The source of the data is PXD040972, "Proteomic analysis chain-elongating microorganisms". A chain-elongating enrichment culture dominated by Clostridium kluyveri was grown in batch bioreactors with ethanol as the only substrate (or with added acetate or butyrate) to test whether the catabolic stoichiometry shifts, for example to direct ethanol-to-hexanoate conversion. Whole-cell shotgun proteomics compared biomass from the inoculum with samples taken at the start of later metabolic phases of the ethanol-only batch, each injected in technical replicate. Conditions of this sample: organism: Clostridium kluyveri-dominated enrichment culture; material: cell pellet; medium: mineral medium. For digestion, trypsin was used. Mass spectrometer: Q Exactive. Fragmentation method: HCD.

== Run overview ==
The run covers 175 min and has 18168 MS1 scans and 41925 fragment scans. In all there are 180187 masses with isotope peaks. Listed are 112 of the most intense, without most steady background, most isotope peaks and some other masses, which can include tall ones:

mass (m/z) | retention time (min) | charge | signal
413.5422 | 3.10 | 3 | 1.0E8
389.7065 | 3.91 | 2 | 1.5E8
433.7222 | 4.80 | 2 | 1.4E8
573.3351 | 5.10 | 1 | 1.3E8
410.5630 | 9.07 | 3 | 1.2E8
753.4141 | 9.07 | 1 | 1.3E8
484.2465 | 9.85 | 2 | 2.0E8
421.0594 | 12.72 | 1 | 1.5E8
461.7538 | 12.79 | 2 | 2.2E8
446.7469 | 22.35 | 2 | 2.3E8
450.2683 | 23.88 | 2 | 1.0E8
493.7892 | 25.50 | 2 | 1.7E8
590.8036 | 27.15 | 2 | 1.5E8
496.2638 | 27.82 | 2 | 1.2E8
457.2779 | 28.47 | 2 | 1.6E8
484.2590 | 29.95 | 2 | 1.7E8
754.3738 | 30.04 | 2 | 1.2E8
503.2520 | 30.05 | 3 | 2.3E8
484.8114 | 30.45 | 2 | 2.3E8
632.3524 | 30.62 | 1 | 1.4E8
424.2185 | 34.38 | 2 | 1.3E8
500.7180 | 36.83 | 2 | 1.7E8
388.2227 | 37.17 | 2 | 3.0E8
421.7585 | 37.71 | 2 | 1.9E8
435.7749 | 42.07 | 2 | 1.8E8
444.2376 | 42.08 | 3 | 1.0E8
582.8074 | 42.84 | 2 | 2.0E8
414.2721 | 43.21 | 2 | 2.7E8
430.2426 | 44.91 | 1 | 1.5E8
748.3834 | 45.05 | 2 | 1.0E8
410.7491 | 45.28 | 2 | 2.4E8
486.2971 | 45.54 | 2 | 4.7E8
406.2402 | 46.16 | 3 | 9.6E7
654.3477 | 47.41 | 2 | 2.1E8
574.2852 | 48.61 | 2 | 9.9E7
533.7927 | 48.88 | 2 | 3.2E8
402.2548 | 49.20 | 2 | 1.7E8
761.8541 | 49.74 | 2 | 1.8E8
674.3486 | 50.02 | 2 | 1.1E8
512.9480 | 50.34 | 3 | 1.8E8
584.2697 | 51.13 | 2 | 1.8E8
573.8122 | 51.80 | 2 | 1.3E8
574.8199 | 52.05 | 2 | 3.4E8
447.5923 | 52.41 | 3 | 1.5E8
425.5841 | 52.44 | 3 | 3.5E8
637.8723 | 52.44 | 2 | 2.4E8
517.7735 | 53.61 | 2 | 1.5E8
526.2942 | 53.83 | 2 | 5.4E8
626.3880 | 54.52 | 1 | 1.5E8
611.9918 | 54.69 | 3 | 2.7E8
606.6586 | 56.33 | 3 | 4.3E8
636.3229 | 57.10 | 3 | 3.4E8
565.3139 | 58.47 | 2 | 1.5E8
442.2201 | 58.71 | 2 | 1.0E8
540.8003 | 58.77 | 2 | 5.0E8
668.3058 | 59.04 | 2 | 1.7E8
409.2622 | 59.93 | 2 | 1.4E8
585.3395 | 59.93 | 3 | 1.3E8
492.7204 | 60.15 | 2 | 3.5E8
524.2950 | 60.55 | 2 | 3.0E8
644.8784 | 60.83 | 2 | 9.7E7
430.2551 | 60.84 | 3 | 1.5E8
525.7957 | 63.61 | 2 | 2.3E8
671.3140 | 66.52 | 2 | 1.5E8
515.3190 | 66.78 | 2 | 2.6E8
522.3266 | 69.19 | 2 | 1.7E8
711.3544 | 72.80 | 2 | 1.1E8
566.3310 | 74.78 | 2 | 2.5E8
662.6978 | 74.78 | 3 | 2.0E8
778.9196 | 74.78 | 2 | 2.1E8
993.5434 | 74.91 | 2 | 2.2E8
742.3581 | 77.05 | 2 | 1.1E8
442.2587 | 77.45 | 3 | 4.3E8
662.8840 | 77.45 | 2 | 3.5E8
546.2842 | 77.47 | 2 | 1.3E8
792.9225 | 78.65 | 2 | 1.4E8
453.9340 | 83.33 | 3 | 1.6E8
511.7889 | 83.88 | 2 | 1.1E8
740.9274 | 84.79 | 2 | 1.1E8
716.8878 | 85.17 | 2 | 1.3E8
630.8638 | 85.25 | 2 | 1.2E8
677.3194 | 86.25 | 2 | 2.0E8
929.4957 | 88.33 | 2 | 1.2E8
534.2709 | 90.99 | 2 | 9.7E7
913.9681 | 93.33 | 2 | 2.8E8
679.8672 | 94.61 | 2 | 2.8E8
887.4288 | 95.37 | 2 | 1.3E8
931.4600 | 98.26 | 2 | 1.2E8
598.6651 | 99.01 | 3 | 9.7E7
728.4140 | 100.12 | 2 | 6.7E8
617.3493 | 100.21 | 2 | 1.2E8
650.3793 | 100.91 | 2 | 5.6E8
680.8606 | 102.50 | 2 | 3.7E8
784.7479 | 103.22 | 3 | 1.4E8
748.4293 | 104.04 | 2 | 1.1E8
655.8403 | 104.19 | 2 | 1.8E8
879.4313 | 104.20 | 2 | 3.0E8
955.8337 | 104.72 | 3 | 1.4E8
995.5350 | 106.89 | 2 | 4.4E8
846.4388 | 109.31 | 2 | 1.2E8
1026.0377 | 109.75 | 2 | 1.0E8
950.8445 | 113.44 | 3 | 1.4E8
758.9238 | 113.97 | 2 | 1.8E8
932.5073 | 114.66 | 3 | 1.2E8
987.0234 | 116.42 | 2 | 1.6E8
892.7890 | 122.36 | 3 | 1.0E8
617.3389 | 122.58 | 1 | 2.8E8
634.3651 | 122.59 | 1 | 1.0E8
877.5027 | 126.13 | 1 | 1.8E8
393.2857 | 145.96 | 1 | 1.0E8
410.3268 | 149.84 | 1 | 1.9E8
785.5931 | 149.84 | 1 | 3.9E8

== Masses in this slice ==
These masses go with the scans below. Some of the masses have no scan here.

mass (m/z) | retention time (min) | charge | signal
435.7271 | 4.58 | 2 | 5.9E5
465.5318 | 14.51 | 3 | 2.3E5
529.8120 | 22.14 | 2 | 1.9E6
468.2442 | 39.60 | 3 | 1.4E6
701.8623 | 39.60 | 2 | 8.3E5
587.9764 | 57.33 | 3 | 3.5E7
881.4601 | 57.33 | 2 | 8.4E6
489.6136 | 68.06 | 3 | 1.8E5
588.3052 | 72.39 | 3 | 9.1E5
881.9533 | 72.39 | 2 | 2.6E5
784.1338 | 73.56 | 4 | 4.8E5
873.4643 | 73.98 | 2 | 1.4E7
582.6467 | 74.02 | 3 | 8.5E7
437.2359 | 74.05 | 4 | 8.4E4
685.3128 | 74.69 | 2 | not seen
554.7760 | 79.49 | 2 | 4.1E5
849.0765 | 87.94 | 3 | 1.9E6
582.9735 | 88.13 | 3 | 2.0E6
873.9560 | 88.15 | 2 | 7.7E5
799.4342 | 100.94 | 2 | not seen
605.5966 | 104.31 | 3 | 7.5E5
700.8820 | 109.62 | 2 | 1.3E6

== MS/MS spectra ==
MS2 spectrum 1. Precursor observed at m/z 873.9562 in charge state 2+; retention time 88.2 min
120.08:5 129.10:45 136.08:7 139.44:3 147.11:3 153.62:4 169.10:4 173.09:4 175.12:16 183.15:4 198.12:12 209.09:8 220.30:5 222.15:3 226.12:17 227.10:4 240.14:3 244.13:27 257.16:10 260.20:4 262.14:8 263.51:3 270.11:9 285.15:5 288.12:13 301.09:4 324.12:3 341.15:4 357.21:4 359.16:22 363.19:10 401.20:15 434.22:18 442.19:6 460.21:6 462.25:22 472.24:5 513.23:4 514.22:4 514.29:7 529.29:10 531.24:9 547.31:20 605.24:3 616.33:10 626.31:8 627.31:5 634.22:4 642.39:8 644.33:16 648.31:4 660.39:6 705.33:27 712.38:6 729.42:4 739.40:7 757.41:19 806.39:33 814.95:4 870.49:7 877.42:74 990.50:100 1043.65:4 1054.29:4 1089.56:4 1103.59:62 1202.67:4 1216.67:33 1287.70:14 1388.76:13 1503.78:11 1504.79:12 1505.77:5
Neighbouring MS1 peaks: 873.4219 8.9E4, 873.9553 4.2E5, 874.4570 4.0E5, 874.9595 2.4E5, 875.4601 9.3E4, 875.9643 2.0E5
Peptide: N(deam)KDTALILATGGEGMVR
ID confidence: 95%
Ion assignments: 175.12 -> y1, 462.25 -> y4, 648.31 -> y6, 705.33 -> y7, 806.39 -> y8, 877.42 -> y9, 990.50 -> y10, 1103.59 -> y11, 1216.67 -> y12, 1287.70 -> y13, 1388.76 -> y14, 1503.78 -> y15, 244.13 -> b2, 359.16 -> b3, 460.21 -> b4, 531.24 -> b5, 644.33 -> b6, 757.41 -> b7, 870.49 -> b8, 257.16 -> y2-17, 226.12 -> b2-18, 227.10 -> b2-17, 341.15 -> b3-18, 442.19 -> b4-18, 513.23 -> b5-18, 626.31 -> b6-18, 739.40 -> b7-18, 616.33 -> a6, 173.09 -> int TA, 270.11 -> int DTA-18, 288.12 -> int DTA, 401.20 -> int DTAL, 1504.79 -> y15+i

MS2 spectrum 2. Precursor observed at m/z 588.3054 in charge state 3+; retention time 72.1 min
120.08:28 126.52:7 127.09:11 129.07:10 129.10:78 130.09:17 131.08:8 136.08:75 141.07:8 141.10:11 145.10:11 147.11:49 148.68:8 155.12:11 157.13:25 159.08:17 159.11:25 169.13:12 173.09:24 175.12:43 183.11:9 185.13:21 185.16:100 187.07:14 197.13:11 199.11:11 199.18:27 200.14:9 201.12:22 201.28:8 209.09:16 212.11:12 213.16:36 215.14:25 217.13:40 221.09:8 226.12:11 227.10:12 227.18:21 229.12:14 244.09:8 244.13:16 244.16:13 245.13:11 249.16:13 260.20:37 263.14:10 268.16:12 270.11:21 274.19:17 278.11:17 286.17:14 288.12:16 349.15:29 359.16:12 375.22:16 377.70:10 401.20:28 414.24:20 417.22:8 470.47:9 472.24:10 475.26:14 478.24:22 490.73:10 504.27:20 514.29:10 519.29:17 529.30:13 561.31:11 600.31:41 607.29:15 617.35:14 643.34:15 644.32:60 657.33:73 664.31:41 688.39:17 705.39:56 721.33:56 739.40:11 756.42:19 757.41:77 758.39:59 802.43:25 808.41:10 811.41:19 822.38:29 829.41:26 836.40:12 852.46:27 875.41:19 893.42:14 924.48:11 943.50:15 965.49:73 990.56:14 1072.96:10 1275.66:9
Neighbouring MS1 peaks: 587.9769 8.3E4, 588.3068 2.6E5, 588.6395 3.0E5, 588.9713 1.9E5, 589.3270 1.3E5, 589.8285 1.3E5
Against scan 1, the neutral mass is about 16.00 Da heavier. Recurring here: that scan's b2, b3, b6, b7 and y1. Shifted by that mass: scan 1's y4 to 478.24, y6 to 664.31, y7 to 721.33, y8 to 822.38, y9 to 893.42.
Peptide: N(deam)KDTALILATGGEGM(ox)VR
ID confidence: 98%
Ion assignments: 175.12 -> y1, 274.19 -> y2, 478.24 -> y4, 607.29 -> y5, 664.31 -> y6, 721.33 -> y7, 822.38 -> y8, 893.42 -> y9, 244.13 -> b2, 359.16 -> b3, 644.32 -> b6, 757.41 -> b7, 643.34 -> b13^2, 414.24 -> y4-64, 600.31 -> y6-64, 657.33 -> y7-64, 829.41 -> y9-64, 875.41 -> y9-18, 226.12 -> b2-18, 227.10 -> b2-17, 739.40 -> b7-18, 270.11 -> int DTA-18, 288.12 -> int DTA, 401.20 -> int DTAL

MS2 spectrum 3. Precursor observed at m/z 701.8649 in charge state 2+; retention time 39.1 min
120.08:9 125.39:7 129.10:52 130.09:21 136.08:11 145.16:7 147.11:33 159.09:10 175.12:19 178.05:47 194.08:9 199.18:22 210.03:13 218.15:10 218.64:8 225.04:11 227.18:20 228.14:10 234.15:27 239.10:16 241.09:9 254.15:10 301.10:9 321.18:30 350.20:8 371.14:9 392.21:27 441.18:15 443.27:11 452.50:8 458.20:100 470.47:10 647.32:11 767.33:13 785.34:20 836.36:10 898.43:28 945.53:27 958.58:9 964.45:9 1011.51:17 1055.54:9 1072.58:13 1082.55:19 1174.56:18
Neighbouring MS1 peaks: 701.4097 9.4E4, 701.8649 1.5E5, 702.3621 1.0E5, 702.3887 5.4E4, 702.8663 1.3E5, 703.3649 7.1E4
Peptide: REGDPETLIASSK
ID confidence: 99%
Ion assignments: 147.11 -> y1, 234.15 -> y2, 321.18 -> y3, 392.21 -> y4, 945.53 -> y9, 458.20 -> b4, 785.34 -> b7, 898.43 -> b8, 1011.51 -> b9, 1082.55 -> b10, 129.10 -> y1-18, 130.09 -> y1-17, 767.33 -> b7-18, 199.18 -> int LI-28, 227.18 -> int LI

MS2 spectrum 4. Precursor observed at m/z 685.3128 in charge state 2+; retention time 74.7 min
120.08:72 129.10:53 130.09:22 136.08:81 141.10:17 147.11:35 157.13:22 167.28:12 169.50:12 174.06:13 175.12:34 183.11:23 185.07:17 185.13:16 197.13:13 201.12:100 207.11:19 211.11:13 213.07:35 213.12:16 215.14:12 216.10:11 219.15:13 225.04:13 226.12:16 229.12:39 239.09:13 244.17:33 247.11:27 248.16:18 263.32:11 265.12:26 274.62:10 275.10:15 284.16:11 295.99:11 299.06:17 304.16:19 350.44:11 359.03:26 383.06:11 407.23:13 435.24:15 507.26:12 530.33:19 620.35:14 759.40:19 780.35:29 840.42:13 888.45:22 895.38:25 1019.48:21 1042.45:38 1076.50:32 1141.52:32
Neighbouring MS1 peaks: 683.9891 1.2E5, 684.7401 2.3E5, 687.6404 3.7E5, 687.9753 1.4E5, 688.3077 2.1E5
Peptide: EYGMENDLLER with an M+1 precursor
ID confidence: 99%
Ion assignments: 175.12 -> y1, 304.16 -> y2, 530.33 -> y4, 759.40 -> y6, 888.45 -> y7, 1019.48 -> y8, 1076.50 -> y9, 275.10 -> b2-18, 265.12 -> a2, 136.08 -> Y immonium

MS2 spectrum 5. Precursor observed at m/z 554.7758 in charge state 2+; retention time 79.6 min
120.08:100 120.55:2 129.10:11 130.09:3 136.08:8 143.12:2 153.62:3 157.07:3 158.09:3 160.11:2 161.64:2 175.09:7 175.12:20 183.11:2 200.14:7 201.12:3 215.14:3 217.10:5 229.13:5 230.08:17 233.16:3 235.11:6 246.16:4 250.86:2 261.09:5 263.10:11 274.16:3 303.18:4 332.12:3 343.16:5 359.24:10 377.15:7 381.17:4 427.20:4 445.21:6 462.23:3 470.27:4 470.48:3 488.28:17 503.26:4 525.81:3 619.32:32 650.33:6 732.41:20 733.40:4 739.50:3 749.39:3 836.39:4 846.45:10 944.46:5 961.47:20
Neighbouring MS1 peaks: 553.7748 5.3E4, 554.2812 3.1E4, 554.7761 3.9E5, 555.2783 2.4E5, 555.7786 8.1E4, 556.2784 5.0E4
Peptide: FN(deam)NLMEIAR
ID confidence: 99%
Ion assignments: 175.12 -> y1, 246.16 -> y2, 359.24 -> y3, 488.28 -> y4, 619.32 -> y5, 732.41 -> y6, 846.45 -> y7, 961.47 -> y8, 263.10 -> b2, 377.15 -> b3, 158.09 -> y1-17, 229.13 -> y2-17, 470.27 -> y4-18, 944.46 -> y8-17, 235.11 -> a2, 230.08 -> int N(deam)N, 261.09 -> int ME, 343.16 -> int N(deam)NL, 445.21 -> int MEIA, 120.08 -> F immonium

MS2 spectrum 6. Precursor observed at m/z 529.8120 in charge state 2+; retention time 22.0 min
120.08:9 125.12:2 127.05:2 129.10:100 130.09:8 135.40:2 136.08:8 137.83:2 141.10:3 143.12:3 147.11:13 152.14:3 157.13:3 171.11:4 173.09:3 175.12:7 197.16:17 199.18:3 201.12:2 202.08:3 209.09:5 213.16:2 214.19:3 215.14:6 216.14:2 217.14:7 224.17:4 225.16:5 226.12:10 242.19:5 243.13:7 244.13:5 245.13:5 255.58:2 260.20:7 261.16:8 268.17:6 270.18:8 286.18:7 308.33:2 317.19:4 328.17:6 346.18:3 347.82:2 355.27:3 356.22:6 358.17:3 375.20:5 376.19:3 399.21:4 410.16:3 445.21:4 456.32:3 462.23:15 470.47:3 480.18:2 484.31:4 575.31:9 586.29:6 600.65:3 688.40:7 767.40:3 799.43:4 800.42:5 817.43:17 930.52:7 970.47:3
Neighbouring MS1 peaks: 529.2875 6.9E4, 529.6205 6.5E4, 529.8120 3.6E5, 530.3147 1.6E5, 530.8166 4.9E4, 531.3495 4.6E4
Peptide: KIELLSNNK
ID confidence: 99%
Ion assignments: 147.11 -> y1, 261.16 -> y2, 375.20 -> y3, 462.23 -> y4, 575.31 -> y5, 688.40 -> y6, 817.43 -> y7, 930.52 -> y8, 242.19 -> b2, 484.31 -> b4, 129.10 -> y1-18, 130.09 -> y1-17, 244.13 -> y2-17, 358.17 -> y3-17, 445.21 -> y4-17, 799.43 -> y7-18, 800.42 -> y7-17, 224.17 -> b2-18, 225.16 -> b2-17, 214.19 -> a2, 456.32 -> a4, 356.22 -> int IEL

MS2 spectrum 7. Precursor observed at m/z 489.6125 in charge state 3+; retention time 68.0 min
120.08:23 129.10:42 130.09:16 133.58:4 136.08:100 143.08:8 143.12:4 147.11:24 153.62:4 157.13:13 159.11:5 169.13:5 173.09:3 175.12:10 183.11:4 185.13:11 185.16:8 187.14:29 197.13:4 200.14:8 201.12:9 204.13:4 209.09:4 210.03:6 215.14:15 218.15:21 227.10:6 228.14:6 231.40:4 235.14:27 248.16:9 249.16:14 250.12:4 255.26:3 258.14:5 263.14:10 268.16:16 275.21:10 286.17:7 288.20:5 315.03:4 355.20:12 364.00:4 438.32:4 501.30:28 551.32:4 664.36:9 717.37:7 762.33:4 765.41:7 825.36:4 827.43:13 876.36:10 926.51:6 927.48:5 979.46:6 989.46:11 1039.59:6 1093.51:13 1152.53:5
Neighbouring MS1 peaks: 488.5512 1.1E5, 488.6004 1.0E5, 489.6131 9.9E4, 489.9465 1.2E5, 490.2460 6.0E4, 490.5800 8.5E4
Peptide: AALATLVYYPEKK
ID confidence: 98%
Ion assignments: 147.11 -> y1, 275.21 -> y2, 501.30 -> y4, 664.36 -> y5, 827.43 -> y6, 926.51 -> y7, 1039.59 -> y8, 143.08 -> b2, 129.10 -> y1-18, 130.09 -> y1-17, 268.16 -> int LAT-18, 286.17 -> int LAT, 355.20 -> int PEK, 136.08 -> Y immonium

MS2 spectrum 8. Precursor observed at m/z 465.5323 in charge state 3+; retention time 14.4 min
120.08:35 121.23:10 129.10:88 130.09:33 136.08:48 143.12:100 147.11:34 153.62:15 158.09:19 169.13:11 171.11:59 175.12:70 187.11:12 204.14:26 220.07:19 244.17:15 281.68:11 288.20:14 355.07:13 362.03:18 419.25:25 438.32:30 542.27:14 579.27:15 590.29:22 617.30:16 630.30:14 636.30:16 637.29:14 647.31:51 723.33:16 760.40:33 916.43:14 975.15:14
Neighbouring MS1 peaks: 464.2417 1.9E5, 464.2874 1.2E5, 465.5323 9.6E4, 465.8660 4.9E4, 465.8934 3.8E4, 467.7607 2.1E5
Peptide: VAHGC(cam)M(ox)SGC(cam)MIR
ID confidence: 95%
Ion assignments: 175.12 -> y1, 288.20 -> y2, 419.25 -> y3, 579.27 -> y4, 636.30 -> y5, 723.33 -> y6, 171.11 -> b2, 158.09 -> y1-17, 143.12 -> a2

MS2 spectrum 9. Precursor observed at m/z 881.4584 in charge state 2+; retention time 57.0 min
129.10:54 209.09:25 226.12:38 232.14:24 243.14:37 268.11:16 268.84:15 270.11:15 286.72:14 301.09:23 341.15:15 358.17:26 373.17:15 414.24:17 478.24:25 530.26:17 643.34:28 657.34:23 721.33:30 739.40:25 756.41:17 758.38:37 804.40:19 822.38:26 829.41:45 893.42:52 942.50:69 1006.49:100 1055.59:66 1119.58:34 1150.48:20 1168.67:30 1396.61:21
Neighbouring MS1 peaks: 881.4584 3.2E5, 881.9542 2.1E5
Compared with scan 2, this peptide measures about 0.99 Da lighter. Shared peaks include that scan's y4, y7, y8 and y9. Shifted by that mass: that scan's b2 to 243.14, b3 to 358.17, b6 to 643.34, b7 to 756.41.
Peptide: NKDTALILATGGEGM(ox)VR
ID confidence: 99%
Ion assignments: 478.24 -> y4, 721.33 -> y7, 822.38 -> y8, 893.42 -> y9, 1006.49 -> y10, 1119.58 -> y11, 243.14 -> b2, 358.17 -> b3, 530.26 -> b5, 643.34 -> b6, 756.41 -> b7, 414.24 -> y4-64, 829.41 -> y9-64, 942.50 -> y10-64, 1055.59 -> y11-64, 1168.67 -> y12-64, 226.12 -> b2-17, 341.15 -> b3-17, 739.40 -> b7-17

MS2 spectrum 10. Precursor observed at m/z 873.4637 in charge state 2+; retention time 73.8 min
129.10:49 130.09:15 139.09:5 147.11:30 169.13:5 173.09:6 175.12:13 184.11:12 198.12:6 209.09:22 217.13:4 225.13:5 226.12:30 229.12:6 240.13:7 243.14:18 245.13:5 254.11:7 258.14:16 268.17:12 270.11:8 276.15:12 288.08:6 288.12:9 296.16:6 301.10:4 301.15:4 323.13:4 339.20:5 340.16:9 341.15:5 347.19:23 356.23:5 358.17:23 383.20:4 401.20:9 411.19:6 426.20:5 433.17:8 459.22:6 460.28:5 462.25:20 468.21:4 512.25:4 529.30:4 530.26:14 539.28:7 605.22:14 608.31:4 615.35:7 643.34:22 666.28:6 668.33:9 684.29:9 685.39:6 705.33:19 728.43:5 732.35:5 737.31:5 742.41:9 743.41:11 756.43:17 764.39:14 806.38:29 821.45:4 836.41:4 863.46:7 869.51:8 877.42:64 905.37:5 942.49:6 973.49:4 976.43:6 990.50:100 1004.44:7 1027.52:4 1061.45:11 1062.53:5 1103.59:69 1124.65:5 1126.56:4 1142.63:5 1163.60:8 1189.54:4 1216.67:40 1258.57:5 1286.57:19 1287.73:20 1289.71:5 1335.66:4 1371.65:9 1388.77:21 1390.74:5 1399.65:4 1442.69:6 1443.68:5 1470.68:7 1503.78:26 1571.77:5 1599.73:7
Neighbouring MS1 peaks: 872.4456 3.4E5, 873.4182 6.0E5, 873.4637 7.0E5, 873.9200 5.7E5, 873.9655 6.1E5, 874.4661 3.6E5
Relative to scan 1, the neutral mass is about 0.98 Da lighter. Shared peaks include that scan's y7, y8, y9, y10, y11, y12, y14 and y15. Moved by the same mass: scan 1's b2 to 243.14, b3 to 358.17, b4 to 459.22, b5 to 530.26, b6 to 643.34.
Peptide: NKDTALILATGGEGMVR
ID confidence: 99%
Ion assignments: 175.12 -> y1, 462.25 -> y4, 705.33 -> y7, 806.38 -> y8, 877.42 -> y9, 990.50 -> y10, 1103.59 -> y11, 1216.67 -> y12, 1388.77 -> y14, 1503.78 -> y15, 243.14 -> b2, 358.17 -> b3, 459.22 -> b4, 530.26 -> b5, 643.34 -> b6, 756.43 -> b7, 869.51 -> b8, 973.49 -> y10-17, 225.13 -> b2-18, 226.12 -> b2-17, 340.16 -> b3-18, 341.15 -> b3-17, 512.25 -> b5-18, 615.35 -> a6, 728.43 -> a7, 173.09 -> int TA, 270.11 -> int DTA-18, 288.12 -> int DTA, 401.20 -> int DTAL

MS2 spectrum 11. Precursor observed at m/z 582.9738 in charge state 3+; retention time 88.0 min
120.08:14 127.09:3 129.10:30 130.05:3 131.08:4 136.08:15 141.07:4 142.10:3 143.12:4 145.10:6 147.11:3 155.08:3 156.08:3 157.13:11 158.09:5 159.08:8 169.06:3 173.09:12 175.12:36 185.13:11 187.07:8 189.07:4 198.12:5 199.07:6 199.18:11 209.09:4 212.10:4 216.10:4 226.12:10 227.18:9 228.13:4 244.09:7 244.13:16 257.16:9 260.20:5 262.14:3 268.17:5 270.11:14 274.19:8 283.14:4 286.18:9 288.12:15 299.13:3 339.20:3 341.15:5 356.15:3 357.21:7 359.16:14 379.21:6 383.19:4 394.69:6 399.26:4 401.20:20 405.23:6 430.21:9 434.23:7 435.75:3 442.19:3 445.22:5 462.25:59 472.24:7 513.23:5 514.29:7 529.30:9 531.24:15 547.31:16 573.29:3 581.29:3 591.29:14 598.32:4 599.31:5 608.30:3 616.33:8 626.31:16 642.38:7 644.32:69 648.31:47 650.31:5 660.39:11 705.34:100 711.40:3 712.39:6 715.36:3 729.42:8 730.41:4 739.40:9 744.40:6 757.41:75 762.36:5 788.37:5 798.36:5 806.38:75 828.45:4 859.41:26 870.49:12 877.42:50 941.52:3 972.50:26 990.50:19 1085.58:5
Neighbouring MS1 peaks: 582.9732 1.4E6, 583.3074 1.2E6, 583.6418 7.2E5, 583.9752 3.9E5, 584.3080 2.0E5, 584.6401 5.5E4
Same neutral mass as scan 1, in a different charge state and at about the same time. Recurring here: scan 1's b8, y1, y4, y6, y7, y8, y9 and y10.
Peptide: N(deam)KDTALILATGGEGMVR
ID confidence: 99%
Ion assignments: 175.12 -> y1, 274.19 -> y2, 405.23 -> y3, 462.25 -> y4, 591.29 -> y5, 648.31 -> y6, 705.34 -> y7, 806.38 -> y8, 877.42 -> y9, 990.50 -> y10, 244.13 -> b2, 359.16 -> b3, 531.24 -> b5, 644.32 -> b6, 757.41 -> b7, 379.21 -> b7^2, 870.49 -> b8, 435.75 -> b8^2, 941.52 -> b9, 158.09 -> y1-17, 257.16 -> y2-17, 445.22 -> y4-17, 573.29 -> y5-18, 788.37 -> y8-18, 394.69 -> y8-18^2, 859.41 -> y9-18, 430.21 -> y9-18^2, 972.50 -> y10-18, 1085.58 -> y11-18, 226.12 -> b2-18, 341.15 -> b3-18, 442.19 -> b4-18, 513.23 -> b5-18, 626.31 -> b6-18, 739.40 -> b7-18, 616.33 -> a6, 131.08 -> int TG-28, 141.07 -> int TG-18, 145.10 -> int TA-28, 155.08 -> int TA-18, 157.13 -> int AL-28, 159.08 -> int TG, 169.06 -> int GE-18, 173.09 -> int TA, 185.13 -> int AL, 187.07 -> int GE, 189.07 -> int GM, 199.18 -> int LI-28, 216.10 -> int TGG, 227.18 -> int LI, 244.09 -> int GGE, 268.17 -> int TAL-18, 270.11 -> int DTA-18, 286.18 -> int TAL, 288.12 -> int DTA, 399.26 -> int TALI, 401.20 -> int DTAL

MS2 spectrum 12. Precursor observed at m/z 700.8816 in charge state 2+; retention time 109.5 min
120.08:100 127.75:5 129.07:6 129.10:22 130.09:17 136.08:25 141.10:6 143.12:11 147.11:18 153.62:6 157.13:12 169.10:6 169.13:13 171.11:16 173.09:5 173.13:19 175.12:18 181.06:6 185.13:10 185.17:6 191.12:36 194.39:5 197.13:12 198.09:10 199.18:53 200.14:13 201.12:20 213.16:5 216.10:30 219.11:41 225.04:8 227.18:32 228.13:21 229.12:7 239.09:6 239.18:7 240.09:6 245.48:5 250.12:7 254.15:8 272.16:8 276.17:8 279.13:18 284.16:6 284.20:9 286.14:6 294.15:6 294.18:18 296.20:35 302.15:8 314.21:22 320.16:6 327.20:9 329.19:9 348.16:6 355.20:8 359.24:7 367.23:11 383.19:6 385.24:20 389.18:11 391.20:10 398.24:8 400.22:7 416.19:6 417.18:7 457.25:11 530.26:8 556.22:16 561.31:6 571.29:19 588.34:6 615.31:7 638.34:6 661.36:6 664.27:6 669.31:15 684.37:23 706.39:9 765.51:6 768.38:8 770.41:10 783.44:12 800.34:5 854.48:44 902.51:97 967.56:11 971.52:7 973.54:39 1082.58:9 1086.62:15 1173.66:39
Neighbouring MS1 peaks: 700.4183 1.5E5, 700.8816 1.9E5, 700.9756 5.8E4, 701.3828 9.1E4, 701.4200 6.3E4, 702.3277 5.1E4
Peptide: FATNIAVLNYFK
ID confidence: 99%
Ion assignments: 147.11 -> y1, 294.18 -> y2, 457.25 -> y3, 571.29 -> y4, 684.37 -> y5, 783.44 -> y6, 854.48 -> y7, 967.56 -> y8, 219.11 -> b2, 320.16 -> b3, 129.10 -> y1-18, 130.09 -> y1-17, 276.17 -> y2-18, 302.15 -> b3-18, 416.19 -> b4-18, 417.18 -> b4-17, 530.26 -> b5-17, 191.12 -> a2, 284.20 -> int IAV, 327.20 -> int VLN, 391.20 -> int LNY, 398.24 -> int NIAV, 400.22 -> int ATNI, 120.08 -> F immonium, 136.08 -> Y immonium
Likely interfering peptide: ILSIAPVFAEAIR/2 at m/z 700.42, with 175.12 -> y1, 227.18 -> b2, 314.21 -> b3, 359.24 -> y3, 706.39 -> y6, 902.51 -> y8, 973.54 -> y9, 1086.62 -> y10, 1173.66 -> y11

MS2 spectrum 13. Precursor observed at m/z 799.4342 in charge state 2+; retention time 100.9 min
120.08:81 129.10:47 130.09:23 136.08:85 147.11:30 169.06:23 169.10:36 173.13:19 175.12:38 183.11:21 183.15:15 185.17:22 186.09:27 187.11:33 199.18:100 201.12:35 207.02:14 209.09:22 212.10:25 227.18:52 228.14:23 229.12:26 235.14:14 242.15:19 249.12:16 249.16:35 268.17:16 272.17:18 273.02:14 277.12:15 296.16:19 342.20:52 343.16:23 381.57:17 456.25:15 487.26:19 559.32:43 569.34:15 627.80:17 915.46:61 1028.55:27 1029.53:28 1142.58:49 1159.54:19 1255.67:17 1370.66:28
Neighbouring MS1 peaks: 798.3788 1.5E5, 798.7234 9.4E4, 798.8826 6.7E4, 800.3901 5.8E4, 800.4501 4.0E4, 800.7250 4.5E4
Peptide: IIDLNIDEALNTPR with an M+1 precursor
ID confidence: 99%
Ion assignments: 175.12 -> y1, 272.17 -> y2, 487.26 -> y4, 915.46 -> y8, 1028.55 -> y9, 1142.58 -> y10, 1255.67 -> y11, 227.18 -> b2, 342.20 -> b3, 569.34 -> b5, 199.18 -> a2, 343.16 -> int DLN, 456.25 -> int IDLN

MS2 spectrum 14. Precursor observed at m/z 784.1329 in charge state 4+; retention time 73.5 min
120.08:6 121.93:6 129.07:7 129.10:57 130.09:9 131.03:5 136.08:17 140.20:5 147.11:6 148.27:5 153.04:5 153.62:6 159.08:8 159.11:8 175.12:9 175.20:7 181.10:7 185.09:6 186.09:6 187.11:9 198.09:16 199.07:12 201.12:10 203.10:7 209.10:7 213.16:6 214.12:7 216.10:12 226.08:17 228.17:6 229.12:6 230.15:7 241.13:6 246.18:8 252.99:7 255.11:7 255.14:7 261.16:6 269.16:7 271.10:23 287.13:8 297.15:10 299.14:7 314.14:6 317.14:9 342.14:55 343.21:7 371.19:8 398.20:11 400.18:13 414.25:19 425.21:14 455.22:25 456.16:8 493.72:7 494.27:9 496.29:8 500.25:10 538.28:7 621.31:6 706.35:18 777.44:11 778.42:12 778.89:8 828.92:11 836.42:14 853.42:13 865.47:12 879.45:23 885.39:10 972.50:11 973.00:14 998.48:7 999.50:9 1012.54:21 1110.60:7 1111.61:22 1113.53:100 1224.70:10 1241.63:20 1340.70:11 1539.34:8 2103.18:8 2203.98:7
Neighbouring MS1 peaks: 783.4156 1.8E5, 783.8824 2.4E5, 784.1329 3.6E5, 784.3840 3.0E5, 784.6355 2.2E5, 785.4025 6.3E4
Peptide: ENSETKDVTGQSVTTGGTVKPYFYEAAPR with an M+1 precursor
ID confidence: 90%
Ion assignments: 175.12 -> y1, 343.21 -> y3, 414.25 -> y4, 706.35 -> y6, 853.42 -> y7, 1113.53 -> y9, 1241.63 -> y10, 621.31 -> y10^2, 1340.70 -> y11, 828.92 -> y15^2, 879.45 -> y16^2, 972.50 -> y18^2, 255.14 -> y2-17, 998.48 -> y8-18, 226.08 -> b2-18, 885.39 -> b8-18, 493.72 -> b9-18^2, 216.10 -> a2, 287.13 -> int TGQ, 317.14 -> int TTGG, 120.08 -> F immonium, 136.08 -> Y immonium, 973.00 -> y18^2+i

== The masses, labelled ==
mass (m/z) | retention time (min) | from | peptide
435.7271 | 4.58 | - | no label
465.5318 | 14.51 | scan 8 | VAHGC(cam)M(ox)SGC(cam)MIR
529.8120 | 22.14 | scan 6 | KIELLSNNK
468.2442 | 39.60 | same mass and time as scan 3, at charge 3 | REGDPETLIASSK
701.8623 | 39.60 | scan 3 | REGDPETLIASSK
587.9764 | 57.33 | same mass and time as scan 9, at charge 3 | NKDTALILATGGEGM(ox)VR
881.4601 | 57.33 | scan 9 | NKDTALILATGGEGM(ox)VR
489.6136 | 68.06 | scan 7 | AALATLVYYPEKK
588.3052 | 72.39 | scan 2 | N(deam)KDTALILATGGEGM(ox)VR
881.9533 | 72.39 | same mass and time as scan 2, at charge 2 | N(deam)KDTALILATGGEGM(ox)VR
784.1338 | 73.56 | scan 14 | ENSETKDVTGQSVTTGGTVKPYFYEAAPR with an M+1 precursor
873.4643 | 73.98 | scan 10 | NKDTALILATGGEGMVR
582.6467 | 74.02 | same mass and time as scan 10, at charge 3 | NKDTALILATGGEGMVR
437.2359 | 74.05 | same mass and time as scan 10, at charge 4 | NKDTALILATGGEGMVR
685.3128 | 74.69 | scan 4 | EYGMENDLLER with an M+1 precursor
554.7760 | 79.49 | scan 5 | FN(deam)NLMEIAR
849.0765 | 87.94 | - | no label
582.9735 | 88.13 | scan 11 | N(deam)KDTALILATGGEGMVR
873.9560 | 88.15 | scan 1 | N(deam)KDTALILATGGEGMVR
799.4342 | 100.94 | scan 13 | IIDLNIDEALNTPR with an M+1 precursor
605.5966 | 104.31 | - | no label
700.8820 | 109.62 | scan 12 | FATNIAVLNYFK